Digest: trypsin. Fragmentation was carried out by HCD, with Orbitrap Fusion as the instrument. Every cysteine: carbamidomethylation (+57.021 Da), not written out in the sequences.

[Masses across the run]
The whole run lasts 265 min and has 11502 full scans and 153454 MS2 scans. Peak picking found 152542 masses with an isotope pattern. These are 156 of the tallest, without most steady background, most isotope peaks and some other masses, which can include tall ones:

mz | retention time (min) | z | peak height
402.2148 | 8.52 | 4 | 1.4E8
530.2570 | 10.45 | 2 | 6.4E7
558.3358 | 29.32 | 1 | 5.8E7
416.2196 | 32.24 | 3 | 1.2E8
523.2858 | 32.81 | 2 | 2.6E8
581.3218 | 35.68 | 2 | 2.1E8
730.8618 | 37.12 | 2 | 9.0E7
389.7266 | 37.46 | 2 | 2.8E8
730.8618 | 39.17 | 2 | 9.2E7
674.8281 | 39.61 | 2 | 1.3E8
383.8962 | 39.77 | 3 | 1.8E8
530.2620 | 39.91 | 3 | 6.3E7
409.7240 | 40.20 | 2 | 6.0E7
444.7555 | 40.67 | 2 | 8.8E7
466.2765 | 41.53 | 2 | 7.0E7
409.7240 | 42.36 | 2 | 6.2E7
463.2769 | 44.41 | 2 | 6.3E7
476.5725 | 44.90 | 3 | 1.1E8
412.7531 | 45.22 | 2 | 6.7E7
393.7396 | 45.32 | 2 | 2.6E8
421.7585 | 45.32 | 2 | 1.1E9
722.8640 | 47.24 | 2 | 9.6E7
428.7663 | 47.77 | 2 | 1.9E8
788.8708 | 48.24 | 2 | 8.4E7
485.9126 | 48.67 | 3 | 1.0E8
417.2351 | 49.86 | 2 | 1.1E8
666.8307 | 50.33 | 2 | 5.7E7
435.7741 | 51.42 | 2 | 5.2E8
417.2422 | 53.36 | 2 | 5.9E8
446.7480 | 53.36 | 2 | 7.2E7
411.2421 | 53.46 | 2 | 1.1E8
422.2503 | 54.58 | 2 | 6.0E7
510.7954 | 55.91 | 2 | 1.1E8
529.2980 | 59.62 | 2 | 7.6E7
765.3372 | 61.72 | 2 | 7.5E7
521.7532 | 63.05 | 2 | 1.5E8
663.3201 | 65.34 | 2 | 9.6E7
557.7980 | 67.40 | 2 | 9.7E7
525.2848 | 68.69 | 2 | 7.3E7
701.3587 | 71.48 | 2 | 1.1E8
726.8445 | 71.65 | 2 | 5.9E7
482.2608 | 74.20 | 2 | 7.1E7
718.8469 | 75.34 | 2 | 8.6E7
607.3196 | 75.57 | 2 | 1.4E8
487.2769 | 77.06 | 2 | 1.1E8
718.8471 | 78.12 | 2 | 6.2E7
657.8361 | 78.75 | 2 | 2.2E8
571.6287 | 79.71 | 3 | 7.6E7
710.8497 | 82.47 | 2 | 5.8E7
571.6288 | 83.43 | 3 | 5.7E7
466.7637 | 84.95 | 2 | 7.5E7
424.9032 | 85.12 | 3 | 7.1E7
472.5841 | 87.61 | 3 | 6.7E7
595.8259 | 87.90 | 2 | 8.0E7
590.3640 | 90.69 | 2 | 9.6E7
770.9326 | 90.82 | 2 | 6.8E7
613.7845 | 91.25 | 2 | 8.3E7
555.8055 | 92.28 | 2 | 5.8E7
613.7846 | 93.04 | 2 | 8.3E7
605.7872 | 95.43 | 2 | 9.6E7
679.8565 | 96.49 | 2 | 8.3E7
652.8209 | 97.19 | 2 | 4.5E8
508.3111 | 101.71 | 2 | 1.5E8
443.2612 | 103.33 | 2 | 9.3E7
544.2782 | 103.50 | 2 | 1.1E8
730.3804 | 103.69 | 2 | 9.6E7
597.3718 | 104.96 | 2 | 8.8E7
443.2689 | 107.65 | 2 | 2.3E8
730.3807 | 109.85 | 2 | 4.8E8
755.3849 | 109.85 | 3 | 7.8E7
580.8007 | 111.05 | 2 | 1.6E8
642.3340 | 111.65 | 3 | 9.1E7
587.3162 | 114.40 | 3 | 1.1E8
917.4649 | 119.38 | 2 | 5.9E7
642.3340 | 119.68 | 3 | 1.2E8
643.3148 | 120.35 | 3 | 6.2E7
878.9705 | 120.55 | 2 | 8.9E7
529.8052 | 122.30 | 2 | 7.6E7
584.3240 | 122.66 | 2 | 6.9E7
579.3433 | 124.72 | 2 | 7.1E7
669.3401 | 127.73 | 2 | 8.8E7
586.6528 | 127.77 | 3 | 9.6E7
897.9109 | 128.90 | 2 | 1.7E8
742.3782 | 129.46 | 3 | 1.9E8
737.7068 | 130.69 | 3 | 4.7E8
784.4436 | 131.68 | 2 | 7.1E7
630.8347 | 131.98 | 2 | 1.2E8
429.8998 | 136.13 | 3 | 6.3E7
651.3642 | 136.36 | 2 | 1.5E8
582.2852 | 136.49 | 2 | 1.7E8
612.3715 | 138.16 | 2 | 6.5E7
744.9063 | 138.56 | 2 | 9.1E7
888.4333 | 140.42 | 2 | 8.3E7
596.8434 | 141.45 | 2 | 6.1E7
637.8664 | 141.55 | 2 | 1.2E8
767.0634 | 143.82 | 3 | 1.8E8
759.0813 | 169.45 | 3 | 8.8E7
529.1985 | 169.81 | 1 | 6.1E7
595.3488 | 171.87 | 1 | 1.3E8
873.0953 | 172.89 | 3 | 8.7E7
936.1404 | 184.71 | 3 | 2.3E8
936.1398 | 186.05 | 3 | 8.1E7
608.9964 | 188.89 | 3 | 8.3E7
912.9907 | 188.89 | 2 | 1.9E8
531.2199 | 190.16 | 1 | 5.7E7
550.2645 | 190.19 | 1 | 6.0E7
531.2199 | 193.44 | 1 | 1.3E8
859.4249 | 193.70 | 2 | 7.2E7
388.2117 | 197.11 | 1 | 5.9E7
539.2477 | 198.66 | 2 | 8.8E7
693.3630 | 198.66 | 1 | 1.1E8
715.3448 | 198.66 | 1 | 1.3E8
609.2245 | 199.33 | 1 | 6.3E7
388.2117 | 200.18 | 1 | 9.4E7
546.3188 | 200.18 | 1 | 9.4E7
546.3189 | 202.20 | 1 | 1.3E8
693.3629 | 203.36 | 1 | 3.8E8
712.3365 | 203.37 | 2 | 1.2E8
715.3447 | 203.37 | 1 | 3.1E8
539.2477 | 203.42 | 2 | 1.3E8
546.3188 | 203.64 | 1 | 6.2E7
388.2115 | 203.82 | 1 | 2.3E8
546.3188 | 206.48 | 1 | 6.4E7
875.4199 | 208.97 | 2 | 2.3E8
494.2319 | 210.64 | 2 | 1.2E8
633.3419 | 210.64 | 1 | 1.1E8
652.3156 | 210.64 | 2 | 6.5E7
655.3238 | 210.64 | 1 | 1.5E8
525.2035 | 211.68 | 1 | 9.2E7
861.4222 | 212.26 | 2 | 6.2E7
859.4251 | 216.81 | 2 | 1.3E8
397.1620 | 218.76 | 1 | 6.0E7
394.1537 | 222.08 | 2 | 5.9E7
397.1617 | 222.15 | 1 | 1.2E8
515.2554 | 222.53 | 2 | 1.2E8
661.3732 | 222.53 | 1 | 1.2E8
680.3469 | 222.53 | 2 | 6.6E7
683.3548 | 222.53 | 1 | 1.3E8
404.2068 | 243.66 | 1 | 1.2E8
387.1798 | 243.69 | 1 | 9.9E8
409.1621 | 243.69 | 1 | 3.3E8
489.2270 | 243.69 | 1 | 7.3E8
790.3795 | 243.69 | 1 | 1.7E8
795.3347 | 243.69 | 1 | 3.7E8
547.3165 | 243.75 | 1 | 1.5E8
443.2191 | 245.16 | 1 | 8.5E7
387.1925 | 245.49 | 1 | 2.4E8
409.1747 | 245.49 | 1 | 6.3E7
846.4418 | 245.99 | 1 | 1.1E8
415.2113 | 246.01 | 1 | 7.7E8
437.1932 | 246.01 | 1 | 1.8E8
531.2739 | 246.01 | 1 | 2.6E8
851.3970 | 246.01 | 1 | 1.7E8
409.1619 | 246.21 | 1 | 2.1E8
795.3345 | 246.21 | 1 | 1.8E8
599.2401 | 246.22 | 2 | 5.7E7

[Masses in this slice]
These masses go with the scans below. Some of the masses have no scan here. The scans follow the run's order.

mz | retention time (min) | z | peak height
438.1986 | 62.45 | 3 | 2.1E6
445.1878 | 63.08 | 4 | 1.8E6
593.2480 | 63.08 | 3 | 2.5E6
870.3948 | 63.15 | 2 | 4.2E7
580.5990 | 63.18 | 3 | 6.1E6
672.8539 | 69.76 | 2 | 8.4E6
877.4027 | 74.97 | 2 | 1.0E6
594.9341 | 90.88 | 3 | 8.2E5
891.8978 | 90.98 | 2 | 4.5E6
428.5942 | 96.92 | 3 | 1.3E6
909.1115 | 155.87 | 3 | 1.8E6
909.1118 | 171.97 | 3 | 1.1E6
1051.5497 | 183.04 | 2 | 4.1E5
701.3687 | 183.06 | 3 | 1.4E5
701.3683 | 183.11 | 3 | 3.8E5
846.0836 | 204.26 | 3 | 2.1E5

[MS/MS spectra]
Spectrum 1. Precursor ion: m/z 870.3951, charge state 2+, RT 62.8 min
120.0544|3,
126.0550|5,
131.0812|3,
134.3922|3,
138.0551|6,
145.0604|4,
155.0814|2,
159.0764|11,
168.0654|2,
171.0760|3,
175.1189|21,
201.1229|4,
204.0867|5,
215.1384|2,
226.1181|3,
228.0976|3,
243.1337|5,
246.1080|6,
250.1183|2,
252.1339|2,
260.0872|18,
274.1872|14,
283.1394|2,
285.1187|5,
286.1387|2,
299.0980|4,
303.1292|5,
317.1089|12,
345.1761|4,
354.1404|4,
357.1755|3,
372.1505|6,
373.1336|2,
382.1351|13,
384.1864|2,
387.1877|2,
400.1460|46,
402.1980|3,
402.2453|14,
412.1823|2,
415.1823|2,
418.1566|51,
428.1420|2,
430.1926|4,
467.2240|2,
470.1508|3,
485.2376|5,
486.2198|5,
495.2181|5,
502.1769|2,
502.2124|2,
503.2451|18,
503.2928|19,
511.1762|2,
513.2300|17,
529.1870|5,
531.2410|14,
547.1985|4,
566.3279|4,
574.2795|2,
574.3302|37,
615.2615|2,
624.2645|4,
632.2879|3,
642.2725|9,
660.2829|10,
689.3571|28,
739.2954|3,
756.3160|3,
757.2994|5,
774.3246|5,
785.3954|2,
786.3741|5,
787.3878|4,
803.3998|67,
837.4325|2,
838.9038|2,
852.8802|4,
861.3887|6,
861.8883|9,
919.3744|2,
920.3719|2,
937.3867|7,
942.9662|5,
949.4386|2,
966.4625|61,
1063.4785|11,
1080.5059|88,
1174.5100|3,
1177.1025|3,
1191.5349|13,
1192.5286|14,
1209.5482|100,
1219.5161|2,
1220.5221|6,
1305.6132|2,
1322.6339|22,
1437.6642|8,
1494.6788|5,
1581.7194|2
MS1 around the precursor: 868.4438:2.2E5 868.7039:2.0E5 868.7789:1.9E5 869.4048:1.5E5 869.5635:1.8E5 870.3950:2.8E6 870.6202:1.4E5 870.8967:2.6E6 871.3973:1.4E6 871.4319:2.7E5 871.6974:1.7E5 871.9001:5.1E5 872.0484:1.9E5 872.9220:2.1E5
Labelled peaks:
y1 +R: 175.1189
y2 +V: 274.1872
y3 +Q: 402.2453
y4 +T: 503.2928
y5 +A: 574.3302
y6 +D: 689.3571
y7 +N: 803.3998
y8 +Y: 966.4625
y9 +N: 1080.5059
y10 +E: 1209.5482
y11 +I: 1322.6339
y12 +D: 1437.6642
y13 +G: 1494.6788
y14 +S: 1581.7194
b2 +TG: 159.0764
b3 +S: 246.1080
b4 +G: 303.1292
b5 +D: 418.1566
b6 +I: 531.2410
b7 +E: 660.2829
b8 +N: 774.3246
b9 +Y: 937.3867
y7-H2O: 785.3954
y7-NH3: 786.3741
y8-NH3: 949.4386
y9-NH3: 1063.4785
y10-H2O: 1191.5349
y10-NH3: 1192.5286
y11-NH3: 1305.6132
b3-H2O: 228.0976
b4-H2O: 285.1187
b5-H2O: 400.1460
b6-H2O: 513.2300
b7-H2O: 642.2725
b8-H2O: 756.3160
b8-NH3: 757.2994
b9-H2O: 919.3744
a2: 131.0812
a6: 503.2451
a7: 632.2879
p-H2O^2+: 861.3887
p-NH3^2+: 861.8883
int(GS): 145.0604
int(IE-CO): 215.1384
int(IE): 243.1337
int(SGD): 260.0872
int(GDI): 286.1387
int(GSGD): 317.1089
int(IEN): 357.1755
int(GDIE): 415.1823
Peptide call: TGSGDIENYNDATQVR
Confidence: 99%

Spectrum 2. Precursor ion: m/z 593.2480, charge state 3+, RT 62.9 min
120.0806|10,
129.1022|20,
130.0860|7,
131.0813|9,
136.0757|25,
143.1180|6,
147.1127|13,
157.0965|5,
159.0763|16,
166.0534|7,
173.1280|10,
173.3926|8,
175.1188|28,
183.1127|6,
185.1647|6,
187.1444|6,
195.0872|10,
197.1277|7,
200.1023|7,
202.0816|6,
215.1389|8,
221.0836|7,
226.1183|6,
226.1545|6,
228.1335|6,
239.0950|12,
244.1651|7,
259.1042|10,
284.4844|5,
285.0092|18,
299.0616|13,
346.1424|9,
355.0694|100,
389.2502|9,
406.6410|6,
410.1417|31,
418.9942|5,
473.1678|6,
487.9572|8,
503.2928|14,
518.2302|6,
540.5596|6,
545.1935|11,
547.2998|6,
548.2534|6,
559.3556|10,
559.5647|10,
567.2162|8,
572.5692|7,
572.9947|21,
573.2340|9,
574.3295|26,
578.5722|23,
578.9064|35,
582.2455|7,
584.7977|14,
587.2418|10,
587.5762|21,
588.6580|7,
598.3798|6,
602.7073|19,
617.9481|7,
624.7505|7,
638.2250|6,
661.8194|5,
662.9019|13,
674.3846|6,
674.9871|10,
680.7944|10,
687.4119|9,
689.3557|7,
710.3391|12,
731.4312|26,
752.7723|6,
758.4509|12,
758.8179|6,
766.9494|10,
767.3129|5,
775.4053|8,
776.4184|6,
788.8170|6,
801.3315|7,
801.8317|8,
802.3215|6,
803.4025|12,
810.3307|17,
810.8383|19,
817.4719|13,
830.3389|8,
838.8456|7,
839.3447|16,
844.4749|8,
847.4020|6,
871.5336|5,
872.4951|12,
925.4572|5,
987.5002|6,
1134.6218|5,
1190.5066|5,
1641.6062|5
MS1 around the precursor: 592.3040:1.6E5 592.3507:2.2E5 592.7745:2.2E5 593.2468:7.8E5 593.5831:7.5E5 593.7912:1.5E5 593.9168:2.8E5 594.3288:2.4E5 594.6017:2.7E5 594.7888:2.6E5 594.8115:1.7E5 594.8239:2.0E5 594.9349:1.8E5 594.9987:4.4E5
Against scan 1, the neutral mass is about 37.95 Da heavier. Shared peaks include that scan's b2, y1, y4, y5, y6 and y7.
Labelled peaks:
y1 +R: 175.1188
y4 +TQV: 503.2928
y5 +A: 574.3295
y6 +D: 689.3557
y7 +N: 803.4025
y11^2+: 680.7944
y14^2+ +SGD: 810.3307
y14^3+: 540.5596
y15^2+ +G: 838.8456
y15^3+: 559.5647
b2 +TG: 159.0763
y14-H2O^2+: 801.3315
y15-NH3^2+: 830.3389
a2: 131.0813
p-H2O^3+: 587.2418
p-NH3^3+: 587.5762
int(GSG): 202.0816
immonium Y: 136.0757
y14-H2O^2+ 13C: 801.8317
y14^2+ 13C: 810.8383
Peptide call: TGSGDIENYNDATQVR, carrying a calcium ion in place of two protons (+37.947 Da) at an undetermined site
Confidence: 90%

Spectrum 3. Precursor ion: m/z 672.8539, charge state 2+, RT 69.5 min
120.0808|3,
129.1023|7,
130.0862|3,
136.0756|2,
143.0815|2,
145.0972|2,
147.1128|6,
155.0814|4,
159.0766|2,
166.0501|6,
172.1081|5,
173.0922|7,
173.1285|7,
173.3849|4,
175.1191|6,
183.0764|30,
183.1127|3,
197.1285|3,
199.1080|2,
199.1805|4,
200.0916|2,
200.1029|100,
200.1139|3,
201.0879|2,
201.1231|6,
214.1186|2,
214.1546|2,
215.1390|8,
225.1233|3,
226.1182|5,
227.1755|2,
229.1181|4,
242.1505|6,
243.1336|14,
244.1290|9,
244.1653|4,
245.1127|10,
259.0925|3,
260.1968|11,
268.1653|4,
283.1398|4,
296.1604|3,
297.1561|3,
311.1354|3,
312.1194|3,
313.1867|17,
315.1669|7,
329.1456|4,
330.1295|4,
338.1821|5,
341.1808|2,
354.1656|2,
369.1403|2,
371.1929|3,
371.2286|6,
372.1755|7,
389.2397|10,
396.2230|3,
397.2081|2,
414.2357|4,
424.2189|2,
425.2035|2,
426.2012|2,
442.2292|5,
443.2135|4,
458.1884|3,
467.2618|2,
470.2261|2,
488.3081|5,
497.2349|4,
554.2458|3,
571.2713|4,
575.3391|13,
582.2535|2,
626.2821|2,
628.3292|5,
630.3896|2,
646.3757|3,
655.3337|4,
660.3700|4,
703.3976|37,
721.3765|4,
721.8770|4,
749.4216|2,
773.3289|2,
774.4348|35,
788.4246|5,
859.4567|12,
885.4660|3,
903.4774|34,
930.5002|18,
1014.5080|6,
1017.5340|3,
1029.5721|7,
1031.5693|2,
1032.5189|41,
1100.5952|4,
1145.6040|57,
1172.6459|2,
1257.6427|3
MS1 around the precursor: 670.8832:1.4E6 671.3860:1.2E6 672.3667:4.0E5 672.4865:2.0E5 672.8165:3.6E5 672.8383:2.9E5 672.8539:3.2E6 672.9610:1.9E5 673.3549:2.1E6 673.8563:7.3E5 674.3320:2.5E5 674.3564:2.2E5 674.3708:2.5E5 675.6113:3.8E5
Labelled peaks:
y1 +K: 147.1128
y2 +L: 260.1968
y3 +E: 389.2397
y4 +V: 488.3081
y5 +S: 575.3391
y6 +A: 646.3757
y7 +G: 703.3976
y8 +A: 774.4348
y9 +E: 903.4774
y10 +E: 1032.5189
y11 +L: 1145.6040
b2 +AQ: 200.1029
b3 +L: 313.1867
b4 +E: 442.2292
b5 +E: 571.2713
y1-H2O: 129.1023
y1-NH3: 130.0862
y3-H2O: 371.2286
y9-H2O: 885.4660
y10-H2O: 1014.5080
y12-H2O^2+: 628.3292
b2-NH3: 183.0764
b3-NH3: 296.1604
b4-H2O: 424.2189
b4-NH3: 425.2035
b5-NH3: 554.2458
a2: 172.1081
a4: 414.2357
int(AS): 159.0766
int(EA-CO): 173.0922
int(EA): 201.0879
int(VE-CO): 201.1231
int(QL-CO): 214.1546
int(LE-CO): 215.1390
int(LE-H2O): 225.1233
int(VE): 229.1181
int(QL): 242.1505
int(LE): 243.1336
int(EE): 259.0925
int(EEA-H2O): 312.1194
int(GASV): 315.1669
int(EAGA): 329.1456
int(EEA): 330.1295
int(LEE-H2O): 354.1656
int(QLE): 371.1929
int(LEE): 372.1755
int(LEEA): 443.2135
Peptide call: AQLEEAGASVELK
Confidence: 99%

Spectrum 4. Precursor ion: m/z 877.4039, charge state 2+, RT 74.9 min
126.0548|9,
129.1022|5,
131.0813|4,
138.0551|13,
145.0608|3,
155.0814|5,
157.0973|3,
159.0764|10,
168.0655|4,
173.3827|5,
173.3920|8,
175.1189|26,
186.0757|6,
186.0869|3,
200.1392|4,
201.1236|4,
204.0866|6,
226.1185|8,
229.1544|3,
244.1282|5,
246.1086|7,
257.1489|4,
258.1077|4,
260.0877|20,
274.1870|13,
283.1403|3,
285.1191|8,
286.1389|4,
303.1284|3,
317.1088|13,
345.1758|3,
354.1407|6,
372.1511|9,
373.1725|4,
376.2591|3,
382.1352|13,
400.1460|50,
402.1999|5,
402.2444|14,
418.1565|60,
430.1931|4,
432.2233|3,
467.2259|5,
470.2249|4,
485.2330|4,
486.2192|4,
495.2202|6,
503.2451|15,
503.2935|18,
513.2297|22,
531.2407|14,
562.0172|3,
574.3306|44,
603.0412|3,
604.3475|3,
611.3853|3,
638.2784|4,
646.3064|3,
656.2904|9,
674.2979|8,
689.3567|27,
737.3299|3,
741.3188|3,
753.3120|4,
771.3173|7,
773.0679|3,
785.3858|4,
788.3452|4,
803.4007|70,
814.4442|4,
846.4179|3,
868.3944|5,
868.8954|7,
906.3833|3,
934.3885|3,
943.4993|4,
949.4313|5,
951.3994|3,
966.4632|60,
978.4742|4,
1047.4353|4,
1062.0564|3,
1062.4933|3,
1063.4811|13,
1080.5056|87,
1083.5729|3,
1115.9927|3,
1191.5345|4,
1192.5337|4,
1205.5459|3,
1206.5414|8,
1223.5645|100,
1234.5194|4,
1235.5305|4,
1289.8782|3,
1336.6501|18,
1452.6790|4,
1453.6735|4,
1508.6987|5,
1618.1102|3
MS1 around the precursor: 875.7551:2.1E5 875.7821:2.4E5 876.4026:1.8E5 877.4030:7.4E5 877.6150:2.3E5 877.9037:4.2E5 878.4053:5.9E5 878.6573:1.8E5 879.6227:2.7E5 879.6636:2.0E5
Compared with scan 1, this peptide measures about 14.02 Da heavier. Recurring here: that scan's y2, y3, y4, y5, y6, y7, y8 and y9. Moved by the same mass: that scan's b7 to 674.2979, b8 to 788.3452, b9 to 951.3994, y10 to 1223.5645, y11 to 1336.6501.
Labelled peaks:
y1 +R: 175.1189
y2 +V: 274.1870
y3 +Q: 402.2444
y4 +T: 503.2935
y5 +A: 574.3306
y6 +D: 689.3567
y7 +N: 803.4007
y8 +Y: 966.4632
y9 +N: 1080.5056
y10 +E(me): 1223.5645
y11 +I: 1336.6501
y13 +GD: 1508.6987
b2 +TG: 159.0764
b3 +S: 246.1086
b4 +G: 303.1284
b5 +D: 418.1565
b6 +I: 531.2407
b7 +E(me): 674.2979
b8 +N: 788.3452
b9 +Y: 951.3994
y7-H2O: 785.3858
y8-NH3: 949.4313
y9-H2O: 1062.4933
y9-NH3: 1063.4811
y10-H2O: 1205.5459
y10-NH3: 1206.5414
b4-H2O: 285.1191
b5-H2O: 400.1460
b6-H2O: 513.2297
b7-H2O: 656.2904
b8-NH3: 771.3173
b10-H2O: 1047.4353
a2: 131.0813
a6: 503.2451
a7: 646.3064
p-H2O^2+: 868.3944
p-NH3^2+: 868.8954
int(GS): 145.0608
int(IE(me)-CO): 229.1544
int(IE(me)): 257.1489
int(E(me)N): 258.1077
int(SGD): 260.0877
int(GDI): 286.1389
int(GSGD): 317.1088
int(SGDI): 373.1725
int(DIE(me)N): 486.2192
Peptide call: TGSGDIE(me)NYNDATQVR
Confidence: 90%

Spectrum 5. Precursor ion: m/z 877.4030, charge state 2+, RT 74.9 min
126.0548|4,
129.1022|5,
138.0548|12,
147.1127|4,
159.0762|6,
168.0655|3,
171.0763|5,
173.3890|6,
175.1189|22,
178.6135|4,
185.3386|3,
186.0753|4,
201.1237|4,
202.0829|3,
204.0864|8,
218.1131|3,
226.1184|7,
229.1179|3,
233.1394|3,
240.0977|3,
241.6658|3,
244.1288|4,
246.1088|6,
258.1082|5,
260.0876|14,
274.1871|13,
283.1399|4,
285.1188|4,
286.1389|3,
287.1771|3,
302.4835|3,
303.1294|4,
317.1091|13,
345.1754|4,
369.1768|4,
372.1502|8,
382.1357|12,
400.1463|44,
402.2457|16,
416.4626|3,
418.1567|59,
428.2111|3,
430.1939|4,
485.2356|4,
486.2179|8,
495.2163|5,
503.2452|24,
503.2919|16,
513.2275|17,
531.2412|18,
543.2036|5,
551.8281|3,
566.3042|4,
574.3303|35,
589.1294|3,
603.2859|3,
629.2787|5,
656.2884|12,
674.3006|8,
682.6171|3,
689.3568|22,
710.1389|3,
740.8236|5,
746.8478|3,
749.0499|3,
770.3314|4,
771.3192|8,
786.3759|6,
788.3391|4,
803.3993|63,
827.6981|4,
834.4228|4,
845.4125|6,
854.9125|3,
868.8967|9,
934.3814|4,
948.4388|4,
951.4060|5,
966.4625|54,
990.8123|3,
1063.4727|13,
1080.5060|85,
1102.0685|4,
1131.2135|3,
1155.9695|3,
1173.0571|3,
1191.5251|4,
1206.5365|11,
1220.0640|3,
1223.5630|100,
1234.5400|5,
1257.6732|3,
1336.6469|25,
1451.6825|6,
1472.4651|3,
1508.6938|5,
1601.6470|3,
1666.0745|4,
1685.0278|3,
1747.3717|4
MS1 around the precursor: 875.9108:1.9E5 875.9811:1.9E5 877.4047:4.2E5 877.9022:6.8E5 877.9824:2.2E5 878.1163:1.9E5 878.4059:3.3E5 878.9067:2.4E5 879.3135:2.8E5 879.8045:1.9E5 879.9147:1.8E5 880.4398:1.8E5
Same precursor as scan 4 and at about the same time. Shared peaks include that scan's y5, y6, y7, y8, y9, y10, y11 and y13.
Labelled peaks:
y1 +R: 175.1189
y2 +V: 274.1871
y3 +Q: 402.2457
y4 +T: 503.2919
y5 +A: 574.3303
y6 +D: 689.3568
y7 +N: 803.3993
y8 +Y: 966.4625
y9 +N: 1080.5060
y10 +E(me): 1223.5630
y11 +I: 1336.6469
y12 +D: 1451.6825
y13 +G: 1508.6938
b2 +TG: 159.0762
b3 +S: 246.1088
b4 +G: 303.1294
b5 +D: 418.1567
b6 +I: 531.2412
b7 +E(me): 674.3006
b8 +N: 788.3391
b9 +Y: 951.4060
y7-NH3: 786.3759
y9-NH3: 1063.4727
y10-NH3: 1206.5365
y10-H2O^2+: 603.2859
b4-H2O: 285.1188
b5-H2O: 400.1463
b6-H2O: 513.2275
b7-H2O: 656.2884
b8-H2O: 770.3314
b8-NH3: 771.3192
b9-NH3: 934.3814
a3: 218.1131
a6: 503.2452
p-NH3^2+: 868.8967
int(DI-CO): 201.1237
int(GSG): 202.0829
int(DI): 229.1179
int(E(me)N-H2O): 240.0977
int(E(me)N): 258.1082
int(SGD): 260.0876
int(GDI): 286.1389
int(GSGD): 317.1091
int(DIE(me)N): 486.2179
Peptide call: TGSGDIE(me)NYNDATQVR
Confidence: 90%

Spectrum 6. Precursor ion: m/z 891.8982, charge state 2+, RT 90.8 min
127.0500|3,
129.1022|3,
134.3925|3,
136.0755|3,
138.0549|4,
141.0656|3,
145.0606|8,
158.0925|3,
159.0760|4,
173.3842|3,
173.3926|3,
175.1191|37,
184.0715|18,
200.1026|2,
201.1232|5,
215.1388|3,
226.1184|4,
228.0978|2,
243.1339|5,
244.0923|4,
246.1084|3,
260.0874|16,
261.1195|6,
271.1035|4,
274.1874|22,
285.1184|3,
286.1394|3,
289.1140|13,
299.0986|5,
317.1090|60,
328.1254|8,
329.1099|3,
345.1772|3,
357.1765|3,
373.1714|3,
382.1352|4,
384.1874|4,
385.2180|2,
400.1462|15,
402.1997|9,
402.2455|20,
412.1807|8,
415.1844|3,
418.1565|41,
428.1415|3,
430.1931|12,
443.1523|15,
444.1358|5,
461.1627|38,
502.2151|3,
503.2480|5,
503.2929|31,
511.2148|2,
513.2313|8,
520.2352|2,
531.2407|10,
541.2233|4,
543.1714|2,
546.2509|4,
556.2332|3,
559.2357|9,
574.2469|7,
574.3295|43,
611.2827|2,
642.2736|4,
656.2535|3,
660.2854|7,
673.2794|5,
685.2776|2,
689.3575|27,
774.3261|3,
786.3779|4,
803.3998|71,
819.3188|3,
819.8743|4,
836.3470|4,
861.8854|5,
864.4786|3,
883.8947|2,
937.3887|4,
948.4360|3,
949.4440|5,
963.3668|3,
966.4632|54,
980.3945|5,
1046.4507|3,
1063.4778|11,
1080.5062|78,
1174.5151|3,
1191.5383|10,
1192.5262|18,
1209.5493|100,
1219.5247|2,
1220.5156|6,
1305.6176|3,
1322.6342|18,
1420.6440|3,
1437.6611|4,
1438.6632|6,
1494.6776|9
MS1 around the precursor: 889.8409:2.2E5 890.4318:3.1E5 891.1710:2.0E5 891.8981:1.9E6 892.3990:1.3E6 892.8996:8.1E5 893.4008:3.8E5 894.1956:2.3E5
Against scan 1, this peptide measures about 43.01 Da heavier. The peaks in common include scan 1's y6, y7, y8, y9, y10, y11, y12 and y13. Shifted by that mass: that scan's b3 to 289.1140, b5 to 461.1627, b6 to 574.2469, b9 to 980.3945.
Labelled peaks:
y1 +R: 175.1191
y2 +V: 274.1874
y3 +Q: 402.2455
y4 +T: 503.2929
y5 +A: 574.3295
y6 +D: 689.3575
y7 +N: 803.3998
y8 +Y: 966.4632
y9 +N: 1080.5062
y10 +E: 1209.5493
y11 +I: 1322.6342
y12 +D: 1437.6611
y13 +G: 1494.6776
y15^2+ +GS: 819.8743
b1 +(carb)-T: 145.0606
b3 +GS: 289.1140
b5 +GD: 461.1627
b6 +I: 574.2469
b9 +ENY: 980.3945
y1-NH3: 158.0925
y3-NH3: 385.2180
y7-NH3: 786.3779
y8-NH3: 949.4440
y9-NH3: 1063.4778
y10-H2O: 1191.5383
y10-NH3: 1192.5262
y11-NH3: 1305.6176
y12-NH3: 1420.6440
b2-H2O: 184.0715
b3-H2O: 271.1035
b4-H2O: 328.1254
b5-H2O: 443.1523
b6-H2O: 556.2332
b7-H2O: 685.2776
b9-NH3: 963.3668
a3: 261.1195
a6: 546.2509
int(IE-CO): 215.1388
int(IE): 243.1339
int(EN): 244.0923
int(SGD): 260.0874
int(GDI): 286.1394
int(GSGD): 317.1090
int(IEN): 357.1765
int(SGDI): 373.1714
int(GDIE): 415.1844
immonium Y: 136.0755
y12 13C: 1438.6632
Peptide call: (carb)-TGSGDIENYNDATQVR
Confidence: 85%
Other candidates: none of these (confidence 15%)

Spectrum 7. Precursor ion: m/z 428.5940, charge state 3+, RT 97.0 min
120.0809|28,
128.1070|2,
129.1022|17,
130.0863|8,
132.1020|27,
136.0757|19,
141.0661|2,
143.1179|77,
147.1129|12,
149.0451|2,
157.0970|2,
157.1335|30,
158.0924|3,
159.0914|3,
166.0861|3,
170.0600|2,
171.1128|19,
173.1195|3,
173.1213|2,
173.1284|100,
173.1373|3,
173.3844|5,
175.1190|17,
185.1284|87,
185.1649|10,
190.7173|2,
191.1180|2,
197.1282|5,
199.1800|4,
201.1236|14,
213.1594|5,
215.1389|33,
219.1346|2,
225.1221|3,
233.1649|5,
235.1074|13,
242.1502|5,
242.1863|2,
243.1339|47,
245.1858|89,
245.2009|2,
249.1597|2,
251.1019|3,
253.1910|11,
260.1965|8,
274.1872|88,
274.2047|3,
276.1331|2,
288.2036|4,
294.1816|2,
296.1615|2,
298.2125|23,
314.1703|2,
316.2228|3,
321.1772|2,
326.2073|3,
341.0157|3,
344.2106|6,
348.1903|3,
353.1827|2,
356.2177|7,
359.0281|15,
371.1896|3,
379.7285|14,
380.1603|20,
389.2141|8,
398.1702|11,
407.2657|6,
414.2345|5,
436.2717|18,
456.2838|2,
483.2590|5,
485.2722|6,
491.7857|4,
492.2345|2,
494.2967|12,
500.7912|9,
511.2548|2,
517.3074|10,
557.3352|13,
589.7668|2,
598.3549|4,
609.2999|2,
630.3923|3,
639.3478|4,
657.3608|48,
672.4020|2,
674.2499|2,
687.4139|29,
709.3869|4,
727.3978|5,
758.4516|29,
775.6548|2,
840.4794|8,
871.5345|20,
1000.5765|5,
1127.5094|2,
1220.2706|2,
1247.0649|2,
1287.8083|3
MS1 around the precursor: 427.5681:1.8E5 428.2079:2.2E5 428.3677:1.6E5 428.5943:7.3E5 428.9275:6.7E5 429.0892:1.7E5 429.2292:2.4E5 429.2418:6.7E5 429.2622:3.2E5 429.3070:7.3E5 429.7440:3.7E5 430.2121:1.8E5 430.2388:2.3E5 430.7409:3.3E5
Labelled peaks:
y1 +R: 175.1190
y2 +V: 274.1872
y3 +D: 389.2141
y4 +K: 517.3074
y5 +L: 630.3923
y6 +G: 687.4139
y6^2+: 344.2106
y7 +A: 758.4516
y7^2+: 379.7285
y8 +L: 871.5345
y8^2+: 436.2717
y9 +E: 1000.5765
y9^2+: 500.7912
y10^2+ +L: 557.3352
b2 +AV: 171.1128
y1-NH3: 158.0924
y9-H2O^2+: 491.7857
y11-NH3^2+: 598.3549
a2: 143.1179
int(LAG): 242.1502
int(ELA-H2O): 296.1615
int(ELA): 314.1703
int(LEL): 356.2177
int(ELAG): 371.1896
int(GLKD): 414.2345
int(LKDV): 456.2838
Peptide call: AVLELAGLKDVR
Confidence: 99%

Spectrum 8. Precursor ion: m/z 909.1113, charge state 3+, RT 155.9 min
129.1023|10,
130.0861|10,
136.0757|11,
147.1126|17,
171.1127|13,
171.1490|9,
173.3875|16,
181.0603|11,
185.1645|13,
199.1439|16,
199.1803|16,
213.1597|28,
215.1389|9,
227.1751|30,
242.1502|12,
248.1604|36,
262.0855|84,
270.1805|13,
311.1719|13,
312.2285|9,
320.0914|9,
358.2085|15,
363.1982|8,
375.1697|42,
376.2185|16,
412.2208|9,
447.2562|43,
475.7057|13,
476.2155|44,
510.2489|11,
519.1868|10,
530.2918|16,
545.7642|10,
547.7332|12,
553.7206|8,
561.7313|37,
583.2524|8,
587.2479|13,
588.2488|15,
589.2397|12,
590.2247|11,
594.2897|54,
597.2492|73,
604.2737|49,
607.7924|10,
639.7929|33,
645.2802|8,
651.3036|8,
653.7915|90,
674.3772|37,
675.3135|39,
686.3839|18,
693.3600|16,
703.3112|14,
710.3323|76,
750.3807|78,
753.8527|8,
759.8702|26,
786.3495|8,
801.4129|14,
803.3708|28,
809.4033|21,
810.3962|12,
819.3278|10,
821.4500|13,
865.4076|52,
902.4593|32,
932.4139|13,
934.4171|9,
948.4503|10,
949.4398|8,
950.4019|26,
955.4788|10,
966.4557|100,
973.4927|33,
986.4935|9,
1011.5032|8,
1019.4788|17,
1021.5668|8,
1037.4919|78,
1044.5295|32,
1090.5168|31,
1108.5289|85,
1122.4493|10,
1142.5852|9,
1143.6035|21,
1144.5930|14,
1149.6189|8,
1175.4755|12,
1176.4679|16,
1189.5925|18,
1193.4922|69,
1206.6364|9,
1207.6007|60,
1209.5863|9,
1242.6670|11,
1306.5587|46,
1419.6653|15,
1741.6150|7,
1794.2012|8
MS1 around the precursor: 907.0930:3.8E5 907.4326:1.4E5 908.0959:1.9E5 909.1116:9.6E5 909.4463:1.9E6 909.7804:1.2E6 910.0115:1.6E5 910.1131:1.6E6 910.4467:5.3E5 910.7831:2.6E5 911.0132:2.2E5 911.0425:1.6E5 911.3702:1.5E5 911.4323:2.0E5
Labelled peaks:
y1 +K: 147.1126
y2 +T: 248.1604
y3 +Q: 376.2185
y4 +A: 447.2562
y5 +M(ox): 594.2897
y6 +V: 693.3600
y7 +G: 750.3807
y8 +D: 865.4076
y9 +T: 966.4557
y10 +A: 1037.4919
y11 +A: 1108.5289
y12 +V: 1207.6007
b9: 950.4019
b11 +DG: 1122.4493
b12 +A: 1193.4922
b14 +IL: 1419.6653
y1-H2O: 129.1023
y1-NH3: 130.0861
y3-H2O: 358.2085
y5-CH4SO: 530.2918
y7-CH4SO: 686.3839
y8-CH4SO: 801.4129
y9-CH4SO: 902.4593
y9-H2O: 948.4503
y10-CH4SO: 973.4927
y10-H2O: 1019.4788
y10-H2O^2+: 510.2489
y11-CH4SO: 1044.5295
y11-H2O: 1090.5168
y11-H2O^2+: 545.7642
y12-CH4SO: 1143.6035
y12-H2O: 1189.5925
y13-CH4SO: 1242.6670
b12-H2O: 1175.4755
b12-NH3: 1176.4679
int(VA): 171.1127
int(VV-CO): 171.1490
int(LV-CO): 185.1645
int(VV): 199.1439
int(IL-CO): 199.1803
int(LV): 213.1597
int(IT): 215.1389
int(IL): 227.1751
int(GAI): 242.1502
int(VVA): 270.1805
int(LVV): 312.2285
int(GVM(ox)A): 375.1697
Peptide call: NMITGAAQM(diox)DGAILVVAATDGVM(ox)AQTK
Confidence: 55%
Other candidates: NM(diox)ITGAAQMDGAILVVAATDGVM(ox)AQTK (confidence 30%); none of these (confidence 15%)

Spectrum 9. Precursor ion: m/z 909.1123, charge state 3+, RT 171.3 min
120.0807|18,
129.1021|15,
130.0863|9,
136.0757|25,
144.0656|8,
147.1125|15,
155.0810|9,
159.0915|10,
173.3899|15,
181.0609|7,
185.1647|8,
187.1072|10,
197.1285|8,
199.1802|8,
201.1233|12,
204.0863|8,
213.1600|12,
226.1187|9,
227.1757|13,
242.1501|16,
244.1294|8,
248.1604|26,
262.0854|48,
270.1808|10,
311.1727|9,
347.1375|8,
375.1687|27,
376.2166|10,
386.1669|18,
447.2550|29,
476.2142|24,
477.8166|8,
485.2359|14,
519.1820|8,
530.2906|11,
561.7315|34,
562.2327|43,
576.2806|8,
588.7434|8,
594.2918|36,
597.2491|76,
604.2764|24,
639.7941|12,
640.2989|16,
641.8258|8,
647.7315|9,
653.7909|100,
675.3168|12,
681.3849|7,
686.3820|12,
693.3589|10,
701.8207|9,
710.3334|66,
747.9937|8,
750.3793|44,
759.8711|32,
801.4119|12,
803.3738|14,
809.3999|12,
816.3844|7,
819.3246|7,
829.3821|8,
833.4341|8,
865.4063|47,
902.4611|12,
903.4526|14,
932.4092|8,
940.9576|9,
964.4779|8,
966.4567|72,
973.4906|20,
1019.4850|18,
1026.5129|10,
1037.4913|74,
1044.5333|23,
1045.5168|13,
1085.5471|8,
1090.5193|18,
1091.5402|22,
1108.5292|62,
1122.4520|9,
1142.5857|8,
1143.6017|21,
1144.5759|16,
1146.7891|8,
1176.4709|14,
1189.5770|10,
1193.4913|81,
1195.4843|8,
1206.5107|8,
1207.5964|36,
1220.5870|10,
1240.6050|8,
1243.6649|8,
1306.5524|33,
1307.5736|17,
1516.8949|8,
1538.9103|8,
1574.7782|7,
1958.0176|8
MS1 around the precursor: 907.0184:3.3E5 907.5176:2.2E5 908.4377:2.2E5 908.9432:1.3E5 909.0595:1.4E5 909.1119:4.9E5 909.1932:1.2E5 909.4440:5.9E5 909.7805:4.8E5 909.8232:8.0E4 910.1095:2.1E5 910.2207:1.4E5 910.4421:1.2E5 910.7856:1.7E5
Labelled peaks:
y1 +K: 147.1125
y2 +T: 248.1604
y3 +Q: 376.2166
y4 +A: 447.2550
y5 +M(ox): 594.2918
y6 +V: 693.3589
y7 +G: 750.3793
y8 +D: 865.4063
y9 +T: 966.4567
y10 +A: 1037.4913
y11 +A: 1108.5292
y12 +V: 1207.5964
b11: 1122.4520
b12 +A: 1193.4913
y1-H2O: 129.1021
y1-NH3: 130.0863
y5-CH4SO: 530.2906
y5-H2O: 576.2806
y7-CH4SO: 686.3820
y8-CH4SO: 801.4119
y9-CH4SO: 902.4611
y10-CH4SO: 973.4906
y10-H2O: 1019.4850
y11-CH4SO: 1044.5333
y11-H2O: 1090.5193
y12-CH4SO: 1143.6017
y12-H2O: 1189.5770
b12-NH3: 1176.4709
int(AAT-H2O): 226.1187
int(GAI): 242.1501
int(AAT): 244.1294
int(VVA): 270.1808
int(M(ox)AQ): 347.1375
int(GVM(ox)A): 375.1687
Peptide call: NMITGAAQM(diox)DGAILVVAATDGVM(ox)AQTK
Confidence: 55%
Other candidates: NM(diox)ITGAAQMDGAILVVAATDGVM(ox)AQTK (confidence 30%); none of these (confidence 15%)

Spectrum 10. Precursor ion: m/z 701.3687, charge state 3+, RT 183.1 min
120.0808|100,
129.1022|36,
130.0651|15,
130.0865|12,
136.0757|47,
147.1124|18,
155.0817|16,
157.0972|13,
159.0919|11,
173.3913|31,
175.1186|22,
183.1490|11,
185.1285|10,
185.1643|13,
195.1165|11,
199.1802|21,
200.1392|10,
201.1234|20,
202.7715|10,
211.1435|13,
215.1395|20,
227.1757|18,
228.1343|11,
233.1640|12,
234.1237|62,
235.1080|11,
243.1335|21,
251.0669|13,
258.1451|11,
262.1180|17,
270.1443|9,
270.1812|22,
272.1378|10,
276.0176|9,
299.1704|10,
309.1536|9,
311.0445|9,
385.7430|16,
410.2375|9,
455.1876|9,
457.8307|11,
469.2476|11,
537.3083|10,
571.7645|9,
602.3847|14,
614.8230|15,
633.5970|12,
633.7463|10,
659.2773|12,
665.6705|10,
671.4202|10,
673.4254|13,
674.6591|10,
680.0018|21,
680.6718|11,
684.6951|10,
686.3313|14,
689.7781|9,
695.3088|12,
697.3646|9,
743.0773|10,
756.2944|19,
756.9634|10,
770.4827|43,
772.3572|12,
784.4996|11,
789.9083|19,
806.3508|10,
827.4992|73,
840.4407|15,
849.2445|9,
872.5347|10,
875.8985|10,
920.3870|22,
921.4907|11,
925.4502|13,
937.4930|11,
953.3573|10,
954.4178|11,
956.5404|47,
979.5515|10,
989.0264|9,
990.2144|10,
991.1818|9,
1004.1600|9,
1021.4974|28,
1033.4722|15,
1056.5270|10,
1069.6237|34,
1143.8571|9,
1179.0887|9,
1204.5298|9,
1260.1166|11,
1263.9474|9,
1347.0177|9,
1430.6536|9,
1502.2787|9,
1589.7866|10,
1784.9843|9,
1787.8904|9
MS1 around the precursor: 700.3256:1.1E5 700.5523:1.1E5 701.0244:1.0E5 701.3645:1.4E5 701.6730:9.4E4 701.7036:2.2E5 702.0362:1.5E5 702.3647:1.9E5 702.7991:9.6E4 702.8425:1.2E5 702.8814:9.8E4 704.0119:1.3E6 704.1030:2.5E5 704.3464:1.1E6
Labelled peaks:
y1 +K: 147.1124
y6: 602.3847
y7 +A: 673.4254
y8 +P: 770.4827
y8^2+: 385.7430
y9 +G: 827.4992
y10 +E: 956.5404
y11 +L: 1069.6237
b2 +NF: 262.1180
b9: 920.3870
b10 +I: 1033.4722
y1-H2O: 129.1022
y1-NH3: 130.0865
b8-NH3: 756.2944
a2: 234.1237
int(GLS): 258.1451
int(PDGAN): 455.1876
immonium F: 120.0808
Peptide call: NFPDGANGFILEGPAGLSVVK
Confidence: 90%

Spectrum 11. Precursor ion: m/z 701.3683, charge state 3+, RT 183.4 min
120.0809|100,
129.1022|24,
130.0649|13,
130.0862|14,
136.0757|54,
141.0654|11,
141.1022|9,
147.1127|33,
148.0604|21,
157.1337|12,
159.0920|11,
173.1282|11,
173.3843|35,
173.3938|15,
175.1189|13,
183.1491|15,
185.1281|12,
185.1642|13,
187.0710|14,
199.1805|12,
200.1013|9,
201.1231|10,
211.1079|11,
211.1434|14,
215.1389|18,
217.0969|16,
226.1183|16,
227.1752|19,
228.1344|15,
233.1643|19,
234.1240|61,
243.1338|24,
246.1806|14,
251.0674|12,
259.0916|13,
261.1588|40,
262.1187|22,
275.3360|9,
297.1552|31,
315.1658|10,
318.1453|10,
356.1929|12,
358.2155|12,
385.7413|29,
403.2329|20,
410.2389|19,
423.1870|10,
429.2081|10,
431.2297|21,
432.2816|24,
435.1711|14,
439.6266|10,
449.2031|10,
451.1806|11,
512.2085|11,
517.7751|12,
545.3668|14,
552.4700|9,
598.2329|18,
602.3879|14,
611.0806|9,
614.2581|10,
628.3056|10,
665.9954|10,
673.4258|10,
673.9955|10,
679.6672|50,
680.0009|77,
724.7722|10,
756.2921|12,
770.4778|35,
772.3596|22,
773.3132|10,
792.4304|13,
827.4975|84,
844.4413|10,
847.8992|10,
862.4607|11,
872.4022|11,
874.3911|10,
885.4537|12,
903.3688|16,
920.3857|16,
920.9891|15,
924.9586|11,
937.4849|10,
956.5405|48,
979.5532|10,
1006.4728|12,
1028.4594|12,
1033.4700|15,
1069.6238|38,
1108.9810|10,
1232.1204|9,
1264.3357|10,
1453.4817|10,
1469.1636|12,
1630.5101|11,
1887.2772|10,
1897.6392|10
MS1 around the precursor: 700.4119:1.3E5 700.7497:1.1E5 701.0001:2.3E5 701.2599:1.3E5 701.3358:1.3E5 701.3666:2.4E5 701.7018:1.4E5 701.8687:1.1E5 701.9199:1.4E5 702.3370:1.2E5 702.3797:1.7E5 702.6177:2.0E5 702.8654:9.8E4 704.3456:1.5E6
The same precursor as scan 10 and at about the same time. Shared peaks include scan 10's y1, y6, y7, y8, y8^2+, y9, y10 and y11.
Labelled peaks:
y1 +K: 147.1127
y2 +V: 246.1806
y3^2+ +V: 173.1282
y4 +S: 432.2816
y5 +L: 545.3668
y6 +G: 602.3879
y7 +A: 673.4258
y8 +P: 770.4778
y8^2+: 385.7413
y9 +G: 827.4975
y10 +E: 956.5405
y11 +L: 1069.6238
y19^2+: 920.9891
b2 +NF: 262.1187
b8: 773.3132
b9 +F: 920.3857
b10 +I: 1033.4700
y1-H2O: 129.1022
y1-NH3: 130.0862
b8-NH3: 756.2921
b9-NH3: 903.3688
a2: 234.1240
int(GPA): 226.1183
int(PDGANG): 512.2085
immonium F: 120.0809
Peptide call: NFPDGANGFILEGPAGLSVVK
Confidence: 99%

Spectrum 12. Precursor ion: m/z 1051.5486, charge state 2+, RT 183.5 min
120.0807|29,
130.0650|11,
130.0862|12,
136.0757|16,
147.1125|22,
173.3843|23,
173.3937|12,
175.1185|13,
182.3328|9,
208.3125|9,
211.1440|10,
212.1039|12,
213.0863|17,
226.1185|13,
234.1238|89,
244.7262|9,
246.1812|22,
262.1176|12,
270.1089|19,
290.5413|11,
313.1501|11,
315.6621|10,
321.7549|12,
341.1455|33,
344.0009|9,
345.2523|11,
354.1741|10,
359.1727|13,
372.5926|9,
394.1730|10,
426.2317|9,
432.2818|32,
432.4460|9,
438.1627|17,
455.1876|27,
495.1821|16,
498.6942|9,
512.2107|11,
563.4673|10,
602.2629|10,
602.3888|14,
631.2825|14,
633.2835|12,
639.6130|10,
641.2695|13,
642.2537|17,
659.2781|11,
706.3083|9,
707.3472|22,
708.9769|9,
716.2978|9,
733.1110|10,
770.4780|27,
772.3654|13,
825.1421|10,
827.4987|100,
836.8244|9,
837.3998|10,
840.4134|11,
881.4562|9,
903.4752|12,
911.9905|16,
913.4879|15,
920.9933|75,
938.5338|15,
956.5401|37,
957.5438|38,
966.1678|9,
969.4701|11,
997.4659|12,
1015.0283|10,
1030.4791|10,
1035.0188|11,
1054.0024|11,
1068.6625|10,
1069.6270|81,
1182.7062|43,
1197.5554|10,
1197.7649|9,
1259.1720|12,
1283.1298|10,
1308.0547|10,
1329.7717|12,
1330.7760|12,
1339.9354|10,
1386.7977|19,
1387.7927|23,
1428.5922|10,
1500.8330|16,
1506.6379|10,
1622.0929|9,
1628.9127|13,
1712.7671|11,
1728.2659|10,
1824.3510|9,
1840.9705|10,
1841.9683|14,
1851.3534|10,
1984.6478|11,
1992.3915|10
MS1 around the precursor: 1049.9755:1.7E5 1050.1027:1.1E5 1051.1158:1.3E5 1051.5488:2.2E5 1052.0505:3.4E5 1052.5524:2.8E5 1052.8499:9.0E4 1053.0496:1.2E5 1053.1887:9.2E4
Same neutral mass as scan 11, in a different charge state and at about the same time. The peaks in common include scan 11's y2, y4, y6, y8, y9, y10, y11 and y19^2+.
Labelled peaks:
y1 +K: 147.1125
y2 +V: 246.1812
y3 +V: 345.2523
y4 +S: 432.2818
y6 +GL: 602.3888
y8 +PA: 770.4780
y9 +G: 827.4987
y10 +E: 956.5401
y11 +L: 1069.6270
y12 +I: 1182.7062
y13 +F: 1329.7717
y14 +G: 1386.7977
y15 +N: 1500.8330
y17 +GA: 1628.9127
y19 +PD: 1840.9705
y19^2+: 920.9933
b2 +NF: 262.1176
b3 +P: 359.1727
b6 +DGA: 602.2629
b7 +N: 716.2978
y1-NH3: 130.0862
y10-H2O: 938.5338
y19-H2O^2+: 911.9905
a2: 234.1238
int(PD): 213.0863
int(GPA): 226.1185
int(PDG): 270.1089
int(PDGA): 341.1455
int(PAGLS): 426.2317
int(PDGAN): 455.1876
int(PDGANG): 512.2107
immonium F: 120.0807
y10 13C: 957.5438
y13 13C: 1330.7760
y14 13C: 1387.7927
y19 13C: 1841.9683
Peptide call: NFPDGANGFILEGPAGLSVVK
Confidence: 99%

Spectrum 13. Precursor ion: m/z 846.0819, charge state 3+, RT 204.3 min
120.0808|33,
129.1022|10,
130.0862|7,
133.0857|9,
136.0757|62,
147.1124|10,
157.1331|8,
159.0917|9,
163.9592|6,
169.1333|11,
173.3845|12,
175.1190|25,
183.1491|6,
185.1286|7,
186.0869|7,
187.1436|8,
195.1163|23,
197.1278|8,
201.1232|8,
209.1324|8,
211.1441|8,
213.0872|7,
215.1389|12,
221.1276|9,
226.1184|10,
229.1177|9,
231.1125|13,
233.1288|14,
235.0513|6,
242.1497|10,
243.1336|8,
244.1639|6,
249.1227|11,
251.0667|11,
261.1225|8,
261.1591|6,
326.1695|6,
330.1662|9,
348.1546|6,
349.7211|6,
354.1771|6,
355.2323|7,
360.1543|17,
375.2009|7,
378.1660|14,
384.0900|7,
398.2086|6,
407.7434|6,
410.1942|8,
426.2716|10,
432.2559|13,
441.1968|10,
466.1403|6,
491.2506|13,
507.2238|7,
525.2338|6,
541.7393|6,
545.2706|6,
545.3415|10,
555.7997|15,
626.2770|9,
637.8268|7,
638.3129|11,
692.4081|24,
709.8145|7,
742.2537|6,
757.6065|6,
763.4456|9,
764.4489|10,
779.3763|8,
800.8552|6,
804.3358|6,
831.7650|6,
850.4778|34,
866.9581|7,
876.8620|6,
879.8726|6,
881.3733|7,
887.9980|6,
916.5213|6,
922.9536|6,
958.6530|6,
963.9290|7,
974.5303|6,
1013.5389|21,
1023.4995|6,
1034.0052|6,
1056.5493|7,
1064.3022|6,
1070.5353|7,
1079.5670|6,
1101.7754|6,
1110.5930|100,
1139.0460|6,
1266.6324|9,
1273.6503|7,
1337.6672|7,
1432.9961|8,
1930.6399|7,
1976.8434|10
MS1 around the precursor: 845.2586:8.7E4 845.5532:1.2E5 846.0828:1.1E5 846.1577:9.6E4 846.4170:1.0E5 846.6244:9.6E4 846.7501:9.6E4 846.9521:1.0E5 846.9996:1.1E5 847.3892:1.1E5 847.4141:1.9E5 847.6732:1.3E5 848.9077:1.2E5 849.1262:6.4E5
Labelled peaks:
y1 +R: 175.1190
y4 +ASV: 432.2559
y5 +I: 545.3415
y6 +F: 692.4081
y7 +A: 763.4456
y8 +S: 850.4778
y9 +Y: 1013.5389
y10 +P: 1110.5930
y10^2+: 555.7997
y11 +Y: 1273.6503
y18^2+: 1023.4995
b2 +FT: 249.1227
b3 +E: 378.1660
b4 +I: 491.2506
b5 +F: 638.3129
b2-H2O: 231.1125
b3-H2O: 360.1543
a2: 221.1276
int(IA-CO): 157.1331
int(PV-CO): 169.1333
int(IA): 185.1286
int(AN): 186.0869
int(PV): 197.1278
int(VE-CO): 201.1232
int(EI-CO): 215.1389
int(VE): 229.1177
int(YP-CO): 233.1288
int(EI): 243.1336
int(YP): 261.1225
int(IF): 261.1591
int(PVE): 326.1695
int(PYS): 348.1546
int(PVED): 441.1968
int(PVEDAN): 626.2770
immonium F: 120.0808
immonium Y: 136.0757
Peptide call: FTEIFPVEDANYPYSAFIASVR
Confidence: 99%

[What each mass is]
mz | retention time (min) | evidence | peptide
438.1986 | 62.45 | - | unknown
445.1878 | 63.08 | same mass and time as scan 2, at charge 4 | TGSGDIENYNDATQVR, carrying a calcium ion in place of two protons (+37.947 Da) at an undetermined site
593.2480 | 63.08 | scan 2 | TGSGDIENYNDATQVR + a calcium ion in place of two protons (+37.947 Da) (site open)
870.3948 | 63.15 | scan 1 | TGSGDIENYNDATQVR
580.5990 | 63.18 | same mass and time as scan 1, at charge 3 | TGSGDIENYNDATQVR
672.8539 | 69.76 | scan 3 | AQLEEAGASVELK
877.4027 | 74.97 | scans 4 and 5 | TGSGDIE(me)NYNDATQVR
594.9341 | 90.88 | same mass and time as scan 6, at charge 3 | (carb)-TGSGDIENYNDATQVR
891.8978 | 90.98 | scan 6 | (carb)-TGSGDIENYNDATQVR
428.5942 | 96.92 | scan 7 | AVLELAGLKDVR
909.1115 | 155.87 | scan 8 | NMITGAAQM(diox)DGAILVVAATDGVM(ox)AQTK (site uncertain)
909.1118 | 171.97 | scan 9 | NMITGAAQM(diox)DGAILVVAATDGVM(ox)AQTK (site uncertain)
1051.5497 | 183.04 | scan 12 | NFPDGANGFILEGPAGLSVVK
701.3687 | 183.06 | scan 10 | NFPDGANGFILEGPAGLSVVK
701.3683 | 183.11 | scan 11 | NFPDGANGFILEGPAGLSVVK
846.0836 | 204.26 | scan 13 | FTEIFPVEDANYPYSAFIASVR